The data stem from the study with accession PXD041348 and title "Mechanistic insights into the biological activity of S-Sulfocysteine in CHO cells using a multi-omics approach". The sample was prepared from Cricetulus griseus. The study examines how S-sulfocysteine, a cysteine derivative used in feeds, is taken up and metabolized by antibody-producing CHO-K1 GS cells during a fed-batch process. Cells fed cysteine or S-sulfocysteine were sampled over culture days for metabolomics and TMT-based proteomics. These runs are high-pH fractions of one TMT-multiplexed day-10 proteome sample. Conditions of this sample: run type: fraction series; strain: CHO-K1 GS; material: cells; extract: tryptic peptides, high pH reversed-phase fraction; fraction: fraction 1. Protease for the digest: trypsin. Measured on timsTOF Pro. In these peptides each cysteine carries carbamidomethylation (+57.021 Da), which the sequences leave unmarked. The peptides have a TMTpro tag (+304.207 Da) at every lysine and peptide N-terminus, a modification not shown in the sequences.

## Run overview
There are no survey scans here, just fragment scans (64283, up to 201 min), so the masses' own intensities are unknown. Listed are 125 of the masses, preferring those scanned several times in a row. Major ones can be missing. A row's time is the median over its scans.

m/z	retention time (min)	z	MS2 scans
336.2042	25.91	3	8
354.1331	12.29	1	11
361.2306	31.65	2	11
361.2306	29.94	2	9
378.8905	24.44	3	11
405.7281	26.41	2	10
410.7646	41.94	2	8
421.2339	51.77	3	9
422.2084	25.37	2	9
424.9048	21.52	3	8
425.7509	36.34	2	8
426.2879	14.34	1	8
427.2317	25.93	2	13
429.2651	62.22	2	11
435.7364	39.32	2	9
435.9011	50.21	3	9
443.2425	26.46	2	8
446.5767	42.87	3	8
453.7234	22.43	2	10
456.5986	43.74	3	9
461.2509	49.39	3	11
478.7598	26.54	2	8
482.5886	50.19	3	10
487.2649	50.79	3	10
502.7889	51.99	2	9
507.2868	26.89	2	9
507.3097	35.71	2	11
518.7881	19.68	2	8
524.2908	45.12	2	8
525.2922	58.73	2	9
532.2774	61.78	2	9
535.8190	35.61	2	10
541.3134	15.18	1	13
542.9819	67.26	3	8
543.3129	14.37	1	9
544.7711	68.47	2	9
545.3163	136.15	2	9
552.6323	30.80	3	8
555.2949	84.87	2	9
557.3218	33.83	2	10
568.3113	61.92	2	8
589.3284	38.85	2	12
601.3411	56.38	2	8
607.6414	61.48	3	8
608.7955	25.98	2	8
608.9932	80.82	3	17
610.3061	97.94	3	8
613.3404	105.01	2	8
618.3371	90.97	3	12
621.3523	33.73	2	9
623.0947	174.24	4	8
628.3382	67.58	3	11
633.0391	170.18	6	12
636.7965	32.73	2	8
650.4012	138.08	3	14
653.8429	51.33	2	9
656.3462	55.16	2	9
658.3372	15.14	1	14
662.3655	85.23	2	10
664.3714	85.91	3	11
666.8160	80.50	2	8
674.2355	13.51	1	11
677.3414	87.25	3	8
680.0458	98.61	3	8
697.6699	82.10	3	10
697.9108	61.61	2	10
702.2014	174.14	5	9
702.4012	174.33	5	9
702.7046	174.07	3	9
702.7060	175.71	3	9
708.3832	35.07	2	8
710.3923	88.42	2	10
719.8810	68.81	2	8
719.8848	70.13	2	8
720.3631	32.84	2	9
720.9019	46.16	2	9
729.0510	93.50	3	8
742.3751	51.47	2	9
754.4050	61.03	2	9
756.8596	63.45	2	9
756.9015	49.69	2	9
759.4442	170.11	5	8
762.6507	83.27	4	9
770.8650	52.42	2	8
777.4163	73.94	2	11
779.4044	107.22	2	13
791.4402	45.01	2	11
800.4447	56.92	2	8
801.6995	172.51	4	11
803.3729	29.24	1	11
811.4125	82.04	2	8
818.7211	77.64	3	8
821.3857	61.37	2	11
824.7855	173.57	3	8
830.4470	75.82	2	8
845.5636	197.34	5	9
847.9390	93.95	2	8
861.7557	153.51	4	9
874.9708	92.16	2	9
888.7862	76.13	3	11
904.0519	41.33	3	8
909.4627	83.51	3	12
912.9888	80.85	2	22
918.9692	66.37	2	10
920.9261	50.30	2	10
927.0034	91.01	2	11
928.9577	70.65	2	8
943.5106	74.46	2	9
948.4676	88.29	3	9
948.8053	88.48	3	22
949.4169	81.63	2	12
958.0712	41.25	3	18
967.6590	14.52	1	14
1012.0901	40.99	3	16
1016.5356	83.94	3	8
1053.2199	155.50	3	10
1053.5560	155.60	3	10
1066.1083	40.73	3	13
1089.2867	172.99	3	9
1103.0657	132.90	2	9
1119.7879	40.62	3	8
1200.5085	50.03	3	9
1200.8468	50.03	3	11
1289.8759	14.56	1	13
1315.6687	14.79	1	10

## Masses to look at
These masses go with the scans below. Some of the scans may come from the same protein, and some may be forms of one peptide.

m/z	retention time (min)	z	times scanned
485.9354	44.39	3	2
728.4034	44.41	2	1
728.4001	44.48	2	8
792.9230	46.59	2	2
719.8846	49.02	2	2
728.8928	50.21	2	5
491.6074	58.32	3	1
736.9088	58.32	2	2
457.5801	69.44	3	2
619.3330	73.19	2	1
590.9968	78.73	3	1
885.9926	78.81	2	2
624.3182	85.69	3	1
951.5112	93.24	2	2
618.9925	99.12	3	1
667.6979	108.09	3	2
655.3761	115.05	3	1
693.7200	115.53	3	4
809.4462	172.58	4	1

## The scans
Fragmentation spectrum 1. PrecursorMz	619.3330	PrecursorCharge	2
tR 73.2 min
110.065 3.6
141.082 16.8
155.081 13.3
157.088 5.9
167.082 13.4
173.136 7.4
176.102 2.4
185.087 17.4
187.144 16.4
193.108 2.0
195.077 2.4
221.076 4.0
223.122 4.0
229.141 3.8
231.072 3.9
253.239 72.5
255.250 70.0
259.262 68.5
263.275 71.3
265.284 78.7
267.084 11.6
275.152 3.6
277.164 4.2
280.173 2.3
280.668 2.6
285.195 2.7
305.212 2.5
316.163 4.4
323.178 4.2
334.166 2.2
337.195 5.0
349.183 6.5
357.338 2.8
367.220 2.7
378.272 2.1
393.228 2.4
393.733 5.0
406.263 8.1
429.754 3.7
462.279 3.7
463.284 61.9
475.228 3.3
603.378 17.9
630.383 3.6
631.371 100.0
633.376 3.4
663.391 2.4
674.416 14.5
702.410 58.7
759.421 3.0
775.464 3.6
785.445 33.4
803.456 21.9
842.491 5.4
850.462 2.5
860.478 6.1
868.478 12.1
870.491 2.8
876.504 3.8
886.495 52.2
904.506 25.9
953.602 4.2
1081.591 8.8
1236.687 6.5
First choice: TGPAATTLSD (prob. 99%)
Ion assignments: 221.076 [y2], 305.212 [whole tag], 334.166 [y3], 378.272 [a1], 406.263 [b1], 463.284 [b2], 603.378 [a4], 631.371 [b4], 674.416 [a5], 702.410 [b5], 775.464 [a6], 785.445 [b6-H2O], 803.456 [b6], 886.495 [b7-H2O], 904.506 [b7]

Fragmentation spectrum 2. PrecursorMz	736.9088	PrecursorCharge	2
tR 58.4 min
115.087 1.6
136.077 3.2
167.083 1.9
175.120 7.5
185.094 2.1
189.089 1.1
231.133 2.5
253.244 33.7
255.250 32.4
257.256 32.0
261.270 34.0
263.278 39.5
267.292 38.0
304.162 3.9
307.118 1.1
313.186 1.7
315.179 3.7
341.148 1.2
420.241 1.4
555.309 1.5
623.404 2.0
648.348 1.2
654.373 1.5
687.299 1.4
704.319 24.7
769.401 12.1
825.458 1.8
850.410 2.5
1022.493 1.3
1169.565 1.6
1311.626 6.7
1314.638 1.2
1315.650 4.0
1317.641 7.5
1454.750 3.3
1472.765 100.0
First choice: DVESDTAK (prob. 90%)
Ion assignments: 420.241 [b1], 623.404 [y3], 648.348 [b3], 825.458 [y5], 850.410 [b5], 1022.493 [b7]

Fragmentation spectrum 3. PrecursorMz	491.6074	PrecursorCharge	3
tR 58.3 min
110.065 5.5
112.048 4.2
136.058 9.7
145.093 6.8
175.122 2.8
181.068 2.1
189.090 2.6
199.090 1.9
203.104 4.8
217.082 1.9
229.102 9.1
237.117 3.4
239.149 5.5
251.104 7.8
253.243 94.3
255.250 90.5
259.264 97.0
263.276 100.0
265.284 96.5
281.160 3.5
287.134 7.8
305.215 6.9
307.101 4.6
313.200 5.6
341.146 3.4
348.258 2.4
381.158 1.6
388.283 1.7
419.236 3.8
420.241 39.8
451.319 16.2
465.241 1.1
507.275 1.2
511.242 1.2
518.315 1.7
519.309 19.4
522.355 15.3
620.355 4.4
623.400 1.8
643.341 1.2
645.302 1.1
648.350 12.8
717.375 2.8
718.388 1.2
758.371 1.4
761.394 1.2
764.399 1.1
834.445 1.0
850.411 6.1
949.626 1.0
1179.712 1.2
Same neutral mass as scan 2, in a different charge state and at about the same time. Shared peaks include scan 2's b1, b3, b5 and y3.
First choice: DVESDTAK (prob. 99%)
Ion assignments: 305.215 [whole tag], 420.241 [b1], 451.319 [y1], 519.309 [b2], 522.355 [y2], 620.355 [a3], 623.400 [y3], 648.350 [b3], 717.375 [b4-H2O], 850.411 [b5]

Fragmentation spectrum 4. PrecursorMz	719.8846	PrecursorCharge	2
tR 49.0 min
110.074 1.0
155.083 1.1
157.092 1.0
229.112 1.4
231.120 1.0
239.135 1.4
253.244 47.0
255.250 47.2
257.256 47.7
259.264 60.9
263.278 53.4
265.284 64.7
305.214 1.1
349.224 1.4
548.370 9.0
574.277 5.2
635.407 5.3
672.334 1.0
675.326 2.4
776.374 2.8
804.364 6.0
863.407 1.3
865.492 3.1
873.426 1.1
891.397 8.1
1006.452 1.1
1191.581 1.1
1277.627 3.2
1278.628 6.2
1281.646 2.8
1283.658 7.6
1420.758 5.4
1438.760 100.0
First choice: N[Ammonia-loss]GDTESPK (prob. 40%)
Ion assignments: 305.214 [whole tag], 548.370 [y2], 574.277 [b3], 635.407 [y3], 675.326 [b4], 776.374 [a5], 804.364 [b5], 863.407 [a6], 865.492 [y5], 891.397 [b6], 1438.760 [precursor]

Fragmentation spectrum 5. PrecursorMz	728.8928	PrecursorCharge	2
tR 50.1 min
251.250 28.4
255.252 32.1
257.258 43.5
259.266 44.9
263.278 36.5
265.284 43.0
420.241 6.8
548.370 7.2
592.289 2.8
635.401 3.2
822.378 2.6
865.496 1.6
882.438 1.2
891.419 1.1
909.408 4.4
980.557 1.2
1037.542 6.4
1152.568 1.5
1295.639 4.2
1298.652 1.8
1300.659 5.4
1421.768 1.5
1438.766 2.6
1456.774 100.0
First choice: N[Deamidated]GDTESPK (prob. 65%)
Ion assignments: 420.241 [b1], 548.370 [y2], 592.289 [b3], 635.401 [y3], 822.378 [b5], 865.496 [y5], 909.408 [b6], 1037.542 [y7], 1456.774 [precursor]

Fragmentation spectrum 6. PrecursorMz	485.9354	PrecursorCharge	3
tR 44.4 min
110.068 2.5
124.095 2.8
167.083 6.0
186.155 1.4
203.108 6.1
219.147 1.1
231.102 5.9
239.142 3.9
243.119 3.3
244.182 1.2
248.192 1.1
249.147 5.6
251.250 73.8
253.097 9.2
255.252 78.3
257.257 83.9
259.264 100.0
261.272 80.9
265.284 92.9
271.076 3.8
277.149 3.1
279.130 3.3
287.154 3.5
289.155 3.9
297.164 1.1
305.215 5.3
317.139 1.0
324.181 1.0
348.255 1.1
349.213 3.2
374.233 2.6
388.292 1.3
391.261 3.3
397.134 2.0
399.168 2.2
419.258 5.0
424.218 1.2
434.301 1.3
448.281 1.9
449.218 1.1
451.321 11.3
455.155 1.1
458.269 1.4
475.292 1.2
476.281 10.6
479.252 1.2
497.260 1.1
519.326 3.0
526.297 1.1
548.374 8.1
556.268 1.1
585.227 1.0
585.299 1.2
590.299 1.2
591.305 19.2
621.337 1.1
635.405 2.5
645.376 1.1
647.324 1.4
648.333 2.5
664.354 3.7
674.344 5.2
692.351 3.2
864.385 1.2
First choice: NGDTESPK (prob. 90%)
Ion assignments: 305.215 [whole tag], 391.261 [a1], 419.258 [b1], 448.281 [a2], 451.321 [y1], 458.269 [b2-H2O], 476.281 [b2], 548.374 [y2], 591.305 [b3], 635.405 [y3], 674.344 [b4-H2O], 692.351 [b4]

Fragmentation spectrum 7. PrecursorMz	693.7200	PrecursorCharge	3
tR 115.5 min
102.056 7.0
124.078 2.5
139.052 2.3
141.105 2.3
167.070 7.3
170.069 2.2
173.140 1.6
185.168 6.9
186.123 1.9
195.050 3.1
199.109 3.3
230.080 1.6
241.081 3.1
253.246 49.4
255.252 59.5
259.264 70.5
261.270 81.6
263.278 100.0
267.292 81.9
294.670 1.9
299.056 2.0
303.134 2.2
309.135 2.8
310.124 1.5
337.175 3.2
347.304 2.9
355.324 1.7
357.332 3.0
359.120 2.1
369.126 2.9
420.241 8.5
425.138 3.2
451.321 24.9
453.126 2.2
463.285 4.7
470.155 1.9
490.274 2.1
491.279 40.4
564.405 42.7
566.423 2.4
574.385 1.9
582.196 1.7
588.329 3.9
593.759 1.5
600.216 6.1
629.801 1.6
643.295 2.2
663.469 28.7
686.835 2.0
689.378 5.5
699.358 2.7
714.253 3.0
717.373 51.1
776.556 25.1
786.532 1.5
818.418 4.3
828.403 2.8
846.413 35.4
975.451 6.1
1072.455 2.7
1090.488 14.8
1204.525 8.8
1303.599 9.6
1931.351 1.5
First choice: DAPEEEDNVLVLK (prob. 99%)
Ion assignments: 102.056 [imm. E], 359.120 [int. EDN], 420.241 [b1], 451.321 [y1], 463.285 [a2], 491.279 [b2], 564.405 [y2], 588.329 [b3], 600.216 [int. PEEED], 663.469 [y3], 689.378 [a4], 699.358 [b4-H2O], 714.253 [int. PEEEDN], 717.373 [b4], 776.556 [y4], 818.418 [a5], 828.403 [b5-H2O], 846.413 [b5], 975.451 [b6], 1090.488 [b7], 1204.525 [b8], 1303.599 [b9]

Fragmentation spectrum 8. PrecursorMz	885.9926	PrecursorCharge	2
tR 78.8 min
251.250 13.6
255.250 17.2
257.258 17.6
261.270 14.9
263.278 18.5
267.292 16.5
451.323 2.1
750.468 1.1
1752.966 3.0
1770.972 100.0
First choice: DSTANEVEAVK (prob. 60%)
Ion assignments: 451.323 [y1], 750.468 [y4], 1770.972 [precursor]

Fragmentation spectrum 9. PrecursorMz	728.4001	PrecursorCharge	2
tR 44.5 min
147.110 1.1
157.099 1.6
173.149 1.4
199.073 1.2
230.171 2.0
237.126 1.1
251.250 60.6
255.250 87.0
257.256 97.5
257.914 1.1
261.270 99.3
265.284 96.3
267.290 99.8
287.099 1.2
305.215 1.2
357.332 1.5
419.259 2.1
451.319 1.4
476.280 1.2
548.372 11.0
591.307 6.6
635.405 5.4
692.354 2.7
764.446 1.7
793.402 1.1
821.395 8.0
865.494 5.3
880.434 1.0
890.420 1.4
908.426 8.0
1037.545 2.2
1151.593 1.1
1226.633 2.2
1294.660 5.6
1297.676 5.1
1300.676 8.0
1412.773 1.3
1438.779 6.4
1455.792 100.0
Same neutral mass as scan 6, in a different charge state and at about the same time. Shared peaks include that scan's b1, b2, b3, b4, y1, y2 and y3.
First choice: NGDTESPK (prob. 90%)
Ion assignments: 305.215 [whole tag], 419.259 [b1], 451.319 [y1], 476.280 [b2], 548.372 [y2], 591.307 [b3], 635.405 [y3], 692.354 [b4], 764.446 [y4], 793.402 [a5], 821.395 [b5], 865.494 [y5], 880.434 [a6], 890.420 [b6-H2O], 908.426 [b6], 1037.545 [y7], 1455.792 [precursor]

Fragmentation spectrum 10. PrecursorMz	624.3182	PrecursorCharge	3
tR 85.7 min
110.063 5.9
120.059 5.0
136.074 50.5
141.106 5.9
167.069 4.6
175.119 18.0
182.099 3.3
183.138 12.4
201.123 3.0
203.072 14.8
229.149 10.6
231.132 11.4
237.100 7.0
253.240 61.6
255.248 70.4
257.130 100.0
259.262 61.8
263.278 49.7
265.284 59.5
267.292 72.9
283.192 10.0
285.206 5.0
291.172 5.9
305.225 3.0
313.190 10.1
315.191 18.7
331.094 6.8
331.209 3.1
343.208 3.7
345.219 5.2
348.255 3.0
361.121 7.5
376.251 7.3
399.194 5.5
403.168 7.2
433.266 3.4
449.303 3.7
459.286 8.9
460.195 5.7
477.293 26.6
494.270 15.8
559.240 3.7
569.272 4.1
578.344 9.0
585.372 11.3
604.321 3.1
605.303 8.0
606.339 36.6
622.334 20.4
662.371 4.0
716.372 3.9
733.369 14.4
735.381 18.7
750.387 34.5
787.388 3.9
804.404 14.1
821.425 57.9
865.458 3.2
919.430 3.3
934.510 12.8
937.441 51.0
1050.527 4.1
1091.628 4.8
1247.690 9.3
First choice: ATEESDLAQQYGVR (prob. 99%)
Ion assignments: 136.074 [imm. Y], 175.119 [y1], 331.209 [y3], 348.255 [a1], 376.251 [b1], 449.303 [a2], 459.286 [b2-H2O], 477.293 [b2], 494.270 [y4], 578.344 [a3], 605.303 [y5-NH3], 606.339 [b3], 622.334 [y5], 733.369 [y6-NH3], 735.381 [b4], 750.387 [y6], 804.404 [b5-H2O], 821.425 [y7], 919.430 [b6-H2O], 934.510 [y8], 937.441 [b6], 1050.527 [b7]

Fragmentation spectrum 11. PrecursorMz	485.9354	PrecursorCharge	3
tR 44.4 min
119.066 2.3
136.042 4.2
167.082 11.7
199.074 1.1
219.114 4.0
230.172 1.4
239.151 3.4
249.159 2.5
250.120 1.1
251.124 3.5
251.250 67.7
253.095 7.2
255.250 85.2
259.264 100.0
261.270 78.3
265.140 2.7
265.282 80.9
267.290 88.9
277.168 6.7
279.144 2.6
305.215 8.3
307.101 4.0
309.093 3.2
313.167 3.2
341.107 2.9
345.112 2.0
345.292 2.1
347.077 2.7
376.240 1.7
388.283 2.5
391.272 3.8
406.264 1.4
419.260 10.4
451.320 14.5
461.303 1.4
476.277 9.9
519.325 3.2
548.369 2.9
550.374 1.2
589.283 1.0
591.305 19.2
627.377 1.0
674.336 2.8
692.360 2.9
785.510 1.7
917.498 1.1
The same precursor as scan 6 and at about the same time. The peaks in common include that scan's b1, b2, b3, b4, y1 and y2.
First choice: NGDTESPK (prob. 90%)
Ion assignments: 305.215 [whole tag], 419.260 [b1], 451.320 [y1], 476.277 [b2], 548.369 [y2], 591.305 [b3], 674.336 [b4-H2O], 692.360 [b4]

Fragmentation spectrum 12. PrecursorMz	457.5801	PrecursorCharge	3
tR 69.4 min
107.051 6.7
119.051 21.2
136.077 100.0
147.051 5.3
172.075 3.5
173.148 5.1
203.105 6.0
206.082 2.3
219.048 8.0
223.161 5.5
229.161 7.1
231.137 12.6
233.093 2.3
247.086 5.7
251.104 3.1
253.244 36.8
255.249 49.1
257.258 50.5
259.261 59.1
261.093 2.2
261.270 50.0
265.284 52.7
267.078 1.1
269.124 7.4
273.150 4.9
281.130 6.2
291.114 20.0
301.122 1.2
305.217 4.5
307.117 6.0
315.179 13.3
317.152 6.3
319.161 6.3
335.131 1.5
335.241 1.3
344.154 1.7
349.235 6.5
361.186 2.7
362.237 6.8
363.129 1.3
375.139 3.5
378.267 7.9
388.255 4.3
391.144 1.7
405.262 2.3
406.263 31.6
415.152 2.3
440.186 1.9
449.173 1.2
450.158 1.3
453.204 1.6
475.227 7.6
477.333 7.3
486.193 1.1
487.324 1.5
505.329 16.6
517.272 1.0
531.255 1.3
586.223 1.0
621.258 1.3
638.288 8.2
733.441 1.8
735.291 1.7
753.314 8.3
First choice: TVIDYNGER (prob. 99%)
Ion assignments: 136.077 [imm. Y], 305.217 [whole tag], 344.154 [y3-NH3], 361.186 [y3], 378.267 [a1], 406.263 [b1], 450.158 [int. DYNG], 475.227 [y4], 477.333 [a2], 487.324 [b2-H2O], 505.329 [b2], 621.258 [y5-NH3], 638.288 [y5], 733.441 [b4], 753.314 [y6]

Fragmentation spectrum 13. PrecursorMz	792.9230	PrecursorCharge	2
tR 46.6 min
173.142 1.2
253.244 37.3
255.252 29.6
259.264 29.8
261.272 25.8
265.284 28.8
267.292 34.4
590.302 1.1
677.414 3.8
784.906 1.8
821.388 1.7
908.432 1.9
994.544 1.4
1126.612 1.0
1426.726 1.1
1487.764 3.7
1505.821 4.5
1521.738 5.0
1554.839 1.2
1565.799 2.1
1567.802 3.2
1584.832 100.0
Against scan 9, the neutral mass is about 129.05 Da heavier. The peaks in common include scan 9's b5 and b6. Shifted by that mass: scan 9's y2 to 677.414 (y3 here), y5 to 994.544 (y6 here).
First choice: NGDTESPKE (prob. 75%)
Ion assignments: 677.414 [y3], 821.388 [b5], 908.432 [b6], 994.544 [y6], 1584.832 [precursor]

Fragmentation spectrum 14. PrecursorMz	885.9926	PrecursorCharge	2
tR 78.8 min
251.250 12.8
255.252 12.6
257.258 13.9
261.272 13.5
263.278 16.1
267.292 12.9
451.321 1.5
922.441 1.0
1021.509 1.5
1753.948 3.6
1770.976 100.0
First choice: DSTANEVEAVK (prob. 85%)
Ion assignments: 451.321 [y1], 922.441 [b6], 1021.509 [b7], 1770.976 [precursor]

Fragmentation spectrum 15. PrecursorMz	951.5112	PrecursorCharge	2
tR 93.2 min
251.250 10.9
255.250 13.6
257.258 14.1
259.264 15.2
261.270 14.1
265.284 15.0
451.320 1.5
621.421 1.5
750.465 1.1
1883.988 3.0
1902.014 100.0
First choice: MDSTANEVEAVK (prob. 90%)
Ion assignments: 451.320 [y1], 621.421 [y3], 750.465 [y4], 1902.014 [precursor]

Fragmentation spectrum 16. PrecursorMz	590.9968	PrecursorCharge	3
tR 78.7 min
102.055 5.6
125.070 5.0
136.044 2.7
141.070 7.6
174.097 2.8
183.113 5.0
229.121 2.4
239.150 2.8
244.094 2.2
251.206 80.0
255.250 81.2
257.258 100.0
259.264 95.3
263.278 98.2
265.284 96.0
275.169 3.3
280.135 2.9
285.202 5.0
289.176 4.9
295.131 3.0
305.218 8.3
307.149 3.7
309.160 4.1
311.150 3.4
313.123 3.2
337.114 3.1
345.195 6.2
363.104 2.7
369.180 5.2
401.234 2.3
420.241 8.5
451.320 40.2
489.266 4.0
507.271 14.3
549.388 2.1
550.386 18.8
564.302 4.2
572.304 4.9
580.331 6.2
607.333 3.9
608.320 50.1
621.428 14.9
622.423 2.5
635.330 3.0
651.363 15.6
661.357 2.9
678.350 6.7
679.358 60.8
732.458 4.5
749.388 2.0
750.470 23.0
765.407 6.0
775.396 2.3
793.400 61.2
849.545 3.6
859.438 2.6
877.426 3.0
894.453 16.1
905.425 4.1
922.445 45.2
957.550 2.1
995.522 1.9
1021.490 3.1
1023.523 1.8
Compared with scan 15, the neutral mass is about 131.04 Da lighter. The peaks in common include that scan's y1, y3 and y4.
First choice: DSTANEVEAVK (prob. 99%)
Ion assignments: 102.055 [imm. E], 420.241 [b1], 451.320 [y1], 489.266 [b2-H2O], 507.271 [b2], 550.386 [y2], 580.331 [a3], 608.320 [b3], 621.428 [y3], 651.363 [a4], 679.358 [b4], 732.458 [y4-H2O], 750.470 [y4], 765.407 [a5], 775.396 [b5-H2O], 793.400 [b5], 849.545 [y5], 894.453 [a6], 905.425 [b6-NH3], 922.445 [b6]

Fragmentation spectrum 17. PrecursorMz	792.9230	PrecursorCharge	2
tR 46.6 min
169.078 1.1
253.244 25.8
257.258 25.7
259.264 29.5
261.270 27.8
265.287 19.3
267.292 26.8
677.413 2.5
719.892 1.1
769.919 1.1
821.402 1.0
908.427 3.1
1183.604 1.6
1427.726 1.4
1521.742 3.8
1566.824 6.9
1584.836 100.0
Against scan 9, this peptide measures about 129.05 Da heavier. Recurring here: that scan's b5 and b6. Shifted by that mass: that scan's y2 to 677.413 (y3 here).
First choice: NGDTESPKE (prob. 75%)
Ion assignments: 677.413 [y3], 821.402 [b5], 908.427 [b6], 1584.836 [precursor]

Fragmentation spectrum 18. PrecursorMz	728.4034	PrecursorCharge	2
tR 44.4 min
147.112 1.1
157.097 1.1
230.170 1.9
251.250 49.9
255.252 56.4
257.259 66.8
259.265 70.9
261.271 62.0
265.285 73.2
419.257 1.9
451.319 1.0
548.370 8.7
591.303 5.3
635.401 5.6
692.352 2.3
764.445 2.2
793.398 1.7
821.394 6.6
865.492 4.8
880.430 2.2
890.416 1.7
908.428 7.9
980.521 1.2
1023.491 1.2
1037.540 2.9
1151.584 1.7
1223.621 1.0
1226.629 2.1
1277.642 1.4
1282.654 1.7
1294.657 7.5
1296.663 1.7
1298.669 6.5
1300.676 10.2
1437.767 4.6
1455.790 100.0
Same precursor as scan 9 and at about the same time. The peaks in common include scan 9's b5, b6, y1, y2, y3, y4, y5 and y7.
First choice: NGDTESPK (prob. 90%)
Ion assignments: 419.257 [b1], 451.319 [y1], 548.370 [y2], 591.303 [b3], 635.401 [y3], 692.352 [b4], 764.445 [y4], 793.398 [a5], 821.394 [b5], 865.492 [y5], 880.430 [a6], 890.416 [b6-H2O], 908.428 [b6], 980.521 [y6], 1037.540 [y7], 1455.790 [precursor]

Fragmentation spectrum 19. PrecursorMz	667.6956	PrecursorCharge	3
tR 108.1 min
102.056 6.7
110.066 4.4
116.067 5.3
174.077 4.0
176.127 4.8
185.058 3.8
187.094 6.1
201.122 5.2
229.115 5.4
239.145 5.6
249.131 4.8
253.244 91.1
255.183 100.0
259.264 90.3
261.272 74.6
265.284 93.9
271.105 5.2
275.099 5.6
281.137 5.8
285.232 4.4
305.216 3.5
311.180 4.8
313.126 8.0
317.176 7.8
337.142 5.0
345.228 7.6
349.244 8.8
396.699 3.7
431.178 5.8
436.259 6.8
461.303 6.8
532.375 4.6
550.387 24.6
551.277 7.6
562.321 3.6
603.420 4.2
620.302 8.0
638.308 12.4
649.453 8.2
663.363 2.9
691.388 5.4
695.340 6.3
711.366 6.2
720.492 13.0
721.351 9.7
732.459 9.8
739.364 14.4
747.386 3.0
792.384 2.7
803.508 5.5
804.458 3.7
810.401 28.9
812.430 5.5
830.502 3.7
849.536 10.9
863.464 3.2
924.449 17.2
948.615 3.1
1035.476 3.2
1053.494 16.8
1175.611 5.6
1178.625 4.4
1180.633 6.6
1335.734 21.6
Compared with scan 15, the neutral mass is about 99.06 Da heavier. Shifted by that mass: scan 15's y1 to 550.387 (y2 here), y3 to 720.492 (y4 here), y4 to 849.536 (y5 here).
First choice: MDSTANEVEAVKV (prob. 99%)
Ion assignments: 102.056 [imm. E], 305.216 [whole tag], 436.259 [b1], 532.375 [y2-H2O], 550.387 [y2], 551.277 [b2], 603.420 [int. AVK], 620.302 [b3-H2O], 638.308 [b3], 649.453 [y3], 711.366 [a4], 720.492 [y4], 721.351 [b4-H2O], 732.459 [int. EAVK], 739.364 [b4], 792.384 [b5-H2O], 810.401 [b5], 849.536 [y5], 924.449 [b6], 948.615 [y6], 1035.476 [b7-H2O], 1053.494 [b7]

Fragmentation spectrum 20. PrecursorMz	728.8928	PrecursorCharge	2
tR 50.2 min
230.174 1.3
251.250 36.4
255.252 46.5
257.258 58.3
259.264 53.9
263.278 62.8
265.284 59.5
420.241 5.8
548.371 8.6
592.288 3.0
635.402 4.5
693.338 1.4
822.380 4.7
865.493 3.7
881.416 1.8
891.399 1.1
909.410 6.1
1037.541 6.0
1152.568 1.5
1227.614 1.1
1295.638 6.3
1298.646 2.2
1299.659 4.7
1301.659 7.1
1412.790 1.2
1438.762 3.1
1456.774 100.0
Relative to scan 18, this peptide measures about 0.98 Da heavier. Recurring here: that scan's y2, y3, y5 and y7. Shifted by that mass: that scan's b1 to 420.241, b3 to 592.288, b4 to 693.338, b5 to 822.380, b6 to 909.410.
First choice: N[Deamidated]GDTESPK (prob. 85%)
Ion assignments: 420.241 [b1], 548.371 [y2], 592.288 [b3], 635.402 [y3], 693.338 [b4], 822.380 [b5], 865.493 [y5], 881.416 [a6], 891.399 [b6-H2O], 909.410 [b6], 1037.541 [y7], 1456.774 [precursor]

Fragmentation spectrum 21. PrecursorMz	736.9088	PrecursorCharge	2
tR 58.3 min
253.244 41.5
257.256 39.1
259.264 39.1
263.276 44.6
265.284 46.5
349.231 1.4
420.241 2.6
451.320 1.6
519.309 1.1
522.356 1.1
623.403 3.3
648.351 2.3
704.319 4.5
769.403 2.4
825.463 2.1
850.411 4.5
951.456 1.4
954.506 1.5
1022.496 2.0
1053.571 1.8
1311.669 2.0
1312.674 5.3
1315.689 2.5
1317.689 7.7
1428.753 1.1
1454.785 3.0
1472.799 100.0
Same precursor as scan 2 and at about the same time. Recurring here: scan 2's b1, b3, b5, b7, y3 and y5.
First choice: DVESDTAK (prob. 90%)
Ion assignments: 420.241 [b1], 451.320 [y1], 519.309 [b2], 522.356 [y2], 623.403 [y3], 648.351 [b3], 825.463 [y5], 850.411 [b5], 951.456 [b6], 954.506 [y6], 1022.496 [b7], 1053.571 [y7], 1472.799 [precursor]

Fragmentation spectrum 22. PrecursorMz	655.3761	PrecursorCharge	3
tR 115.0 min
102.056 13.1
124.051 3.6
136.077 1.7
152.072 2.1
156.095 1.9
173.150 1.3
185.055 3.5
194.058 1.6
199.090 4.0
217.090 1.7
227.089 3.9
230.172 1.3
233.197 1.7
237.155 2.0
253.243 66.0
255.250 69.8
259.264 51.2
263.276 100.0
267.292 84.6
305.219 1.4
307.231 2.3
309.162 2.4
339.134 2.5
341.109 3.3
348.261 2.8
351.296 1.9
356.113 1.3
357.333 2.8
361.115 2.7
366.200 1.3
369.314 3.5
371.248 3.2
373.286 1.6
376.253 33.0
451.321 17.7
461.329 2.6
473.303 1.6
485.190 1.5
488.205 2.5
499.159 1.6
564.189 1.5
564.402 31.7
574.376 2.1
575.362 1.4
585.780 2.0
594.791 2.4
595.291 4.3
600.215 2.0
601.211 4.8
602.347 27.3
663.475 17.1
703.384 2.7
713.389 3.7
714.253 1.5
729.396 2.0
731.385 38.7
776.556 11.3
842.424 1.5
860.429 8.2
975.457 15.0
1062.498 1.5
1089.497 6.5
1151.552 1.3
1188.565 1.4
Compared with scan 7, this peptide measures about 115.03 Da lighter. The peaks in common include that scan's y1, y2, y3 and y4. Shifted by that mass: scan 7's b2 to 376.253 (b1 here), b3 to 473.303 (b2 here), b4 to 602.347 (b3 here), b5 to 731.385 (b4 here), b6 to 860.429 (b5 here).
First choice: APEEEDNVLVLK (prob. 99%)
Ion assignments: 102.056 [imm. E], 348.261 [a1], 376.253 [b1], 451.321 [y1], 473.303 [b2], 485.190 [int. PEEE], 564.402 [y2], 600.215 [int. PEEED], 602.347 [b3], 663.475 [y3], 714.253 [int. PEEEDN], 731.385 [b4], 776.556 [y4], 842.424 [b5-H2O], 860.429 [b5], 975.457 [b6], 1089.497 [b7], 1188.565 [b8]

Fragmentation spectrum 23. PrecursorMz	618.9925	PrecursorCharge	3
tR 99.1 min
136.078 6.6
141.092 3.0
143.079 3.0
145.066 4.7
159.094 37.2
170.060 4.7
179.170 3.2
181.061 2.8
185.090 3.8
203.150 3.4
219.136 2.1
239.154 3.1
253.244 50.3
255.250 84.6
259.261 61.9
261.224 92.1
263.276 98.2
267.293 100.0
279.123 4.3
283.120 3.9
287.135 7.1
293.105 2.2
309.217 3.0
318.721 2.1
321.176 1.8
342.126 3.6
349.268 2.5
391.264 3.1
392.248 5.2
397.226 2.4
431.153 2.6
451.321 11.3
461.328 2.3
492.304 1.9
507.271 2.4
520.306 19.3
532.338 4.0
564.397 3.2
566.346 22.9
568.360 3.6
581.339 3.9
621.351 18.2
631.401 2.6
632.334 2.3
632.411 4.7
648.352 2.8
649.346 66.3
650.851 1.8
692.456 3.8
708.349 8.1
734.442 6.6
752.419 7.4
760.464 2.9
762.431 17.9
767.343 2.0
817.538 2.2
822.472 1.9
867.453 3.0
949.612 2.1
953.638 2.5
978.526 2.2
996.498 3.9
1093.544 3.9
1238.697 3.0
First choice: SQELPEDWDK (prob. 99%)
Ion assignments: 159.094 [imm. W], 392.248 [b1], 431.153 [int. EDW], 451.321 [y1], 492.304 [a2], 520.306 [b2], 566.346 [y2], 621.351 [a3], 649.346 [b3], 752.419 [y3], 762.431 [b4], 867.453 [y4], 996.498 [y5], 1093.544 [y6]

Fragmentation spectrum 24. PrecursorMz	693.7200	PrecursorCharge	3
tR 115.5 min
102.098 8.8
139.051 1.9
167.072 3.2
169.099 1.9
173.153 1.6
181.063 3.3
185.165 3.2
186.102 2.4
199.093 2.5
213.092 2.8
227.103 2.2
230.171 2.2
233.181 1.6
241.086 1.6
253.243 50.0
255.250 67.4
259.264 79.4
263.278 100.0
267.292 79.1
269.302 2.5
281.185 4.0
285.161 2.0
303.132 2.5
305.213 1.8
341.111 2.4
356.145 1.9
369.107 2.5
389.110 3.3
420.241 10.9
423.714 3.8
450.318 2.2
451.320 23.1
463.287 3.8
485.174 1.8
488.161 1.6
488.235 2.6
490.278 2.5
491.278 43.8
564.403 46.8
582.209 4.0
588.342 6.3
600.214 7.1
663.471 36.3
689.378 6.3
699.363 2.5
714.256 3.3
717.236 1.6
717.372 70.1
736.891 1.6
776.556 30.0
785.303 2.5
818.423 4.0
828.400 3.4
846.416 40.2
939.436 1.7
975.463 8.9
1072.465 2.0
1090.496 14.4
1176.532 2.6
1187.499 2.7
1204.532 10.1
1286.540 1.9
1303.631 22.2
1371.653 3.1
Same precursor as scan 7 and at about the same time. Recurring here: scan 7's b5, b6, b7, b8, y1, y2, y3 and y4.
First choice: DAPEEEDNVLVLK (prob. 99%)
Ion assignments: 169.099 [int. AP], 227.103 [int. PE], 305.213 [whole tag], 356.145 [int. PEE], 420.241 [b1], 451.320 [y1], 463.287 [a2], 488.161 [int. EEDN], 491.278 [b2], 564.403 [y2], 600.214 [int. PEEED], 663.471 [y3], 689.378 [a4], 699.363 [b4-H2O], 714.256 [int. PEEEDN], 717.372 [b4], 776.556 [y4], 818.423 [a5], 828.400 [b5-H2O], 846.416 [b5], 975.463 [b6], 1072.465 [b7-H2O], 1090.496 [b7], 1176.532 [a8], 1187.499 [b8-NH3], 1204.532 [b8]

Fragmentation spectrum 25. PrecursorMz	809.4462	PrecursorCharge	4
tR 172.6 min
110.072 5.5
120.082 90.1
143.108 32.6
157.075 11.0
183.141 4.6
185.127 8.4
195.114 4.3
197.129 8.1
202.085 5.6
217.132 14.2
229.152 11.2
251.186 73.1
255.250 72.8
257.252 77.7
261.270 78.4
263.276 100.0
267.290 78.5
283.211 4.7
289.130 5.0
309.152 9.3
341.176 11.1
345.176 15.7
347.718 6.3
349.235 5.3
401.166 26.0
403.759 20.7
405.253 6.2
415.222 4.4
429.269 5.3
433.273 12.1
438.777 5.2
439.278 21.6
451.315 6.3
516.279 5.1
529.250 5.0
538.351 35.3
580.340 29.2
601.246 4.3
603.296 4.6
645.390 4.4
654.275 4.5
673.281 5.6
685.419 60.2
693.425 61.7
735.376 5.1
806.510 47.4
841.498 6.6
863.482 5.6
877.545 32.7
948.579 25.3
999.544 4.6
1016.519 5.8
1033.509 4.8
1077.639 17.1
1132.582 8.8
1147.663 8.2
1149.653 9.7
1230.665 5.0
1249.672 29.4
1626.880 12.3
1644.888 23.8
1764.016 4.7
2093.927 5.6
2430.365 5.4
First choice: QFLLAAEAVDDIPFGITSNSGVFSK (prob. 99%)
Ion assignments: 120.082 [imm. F], 401.166 [int. AVDD], 433.273 [b1], 451.315 [y1], 516.279 [int. PFGIT], 538.351 [y2], 580.340 [b2], 685.419 [y3], 693.425 [b3], 806.510 [b4], 841.498 [y5], 877.545 [b5], 948.579 [b6], 1230.665 [y9], 1626.880 [y13-H2O], 1644.888 [y13]

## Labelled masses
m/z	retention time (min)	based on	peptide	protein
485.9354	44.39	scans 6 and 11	NGDTESPK	a variant or close relative of P4HB
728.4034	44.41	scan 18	NGDTESPK	a variant or close relative of P4HB
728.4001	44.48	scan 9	NGDTESPK	a variant or close relative of P4HB
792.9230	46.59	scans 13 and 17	NGDTESPKE (uncertain)	a variant or close relative of P4HB, if the peptide is right
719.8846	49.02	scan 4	N[Ammonia-loss]GDTESPK (only a guess)	a variant or close relative of P4HB, if the peptide is right
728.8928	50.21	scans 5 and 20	N[Deamidated]GDTESPK	a variant or close relative of P4HB
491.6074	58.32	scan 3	DVESDTAK	a variant or close relative of P4HB
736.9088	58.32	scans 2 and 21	DVESDTAK	a variant or close relative of P4HB
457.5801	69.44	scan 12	TVIDYNGER	P4HB
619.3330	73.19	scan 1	TGPAATTLSD	P4HB
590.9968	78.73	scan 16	DSTANEVEAVK	P4HB
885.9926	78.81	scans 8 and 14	DSTANEVEAVK	P4HB
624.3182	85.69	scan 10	ATEESDLAQQYGVR	P4HB
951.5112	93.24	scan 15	MDSTANEVEAVK	P4HB
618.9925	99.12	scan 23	SQELPEDWDK	P4HB
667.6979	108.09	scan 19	MDSTANEVEAVKV	P4HB
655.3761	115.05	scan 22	APEEEDNVLVLK	P4HB
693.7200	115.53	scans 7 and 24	DAPEEEDNVLVLK	P4HB
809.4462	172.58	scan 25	QFLLAAEAVDDIPFGITSNSGVFSK	P4HB

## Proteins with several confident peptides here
- Scans 1, 2, 3, 6, 7, 9, 10, 11, 12, 14, 15, 16, 18, 19, 20, 21, 22, 23, 24 and 25: 12 peptides of Protein disulfide-isomerase (P4HB, Q8R4U2) or of its close relatives. Scans 4, 5, 8, 13 and 17 may belong here too.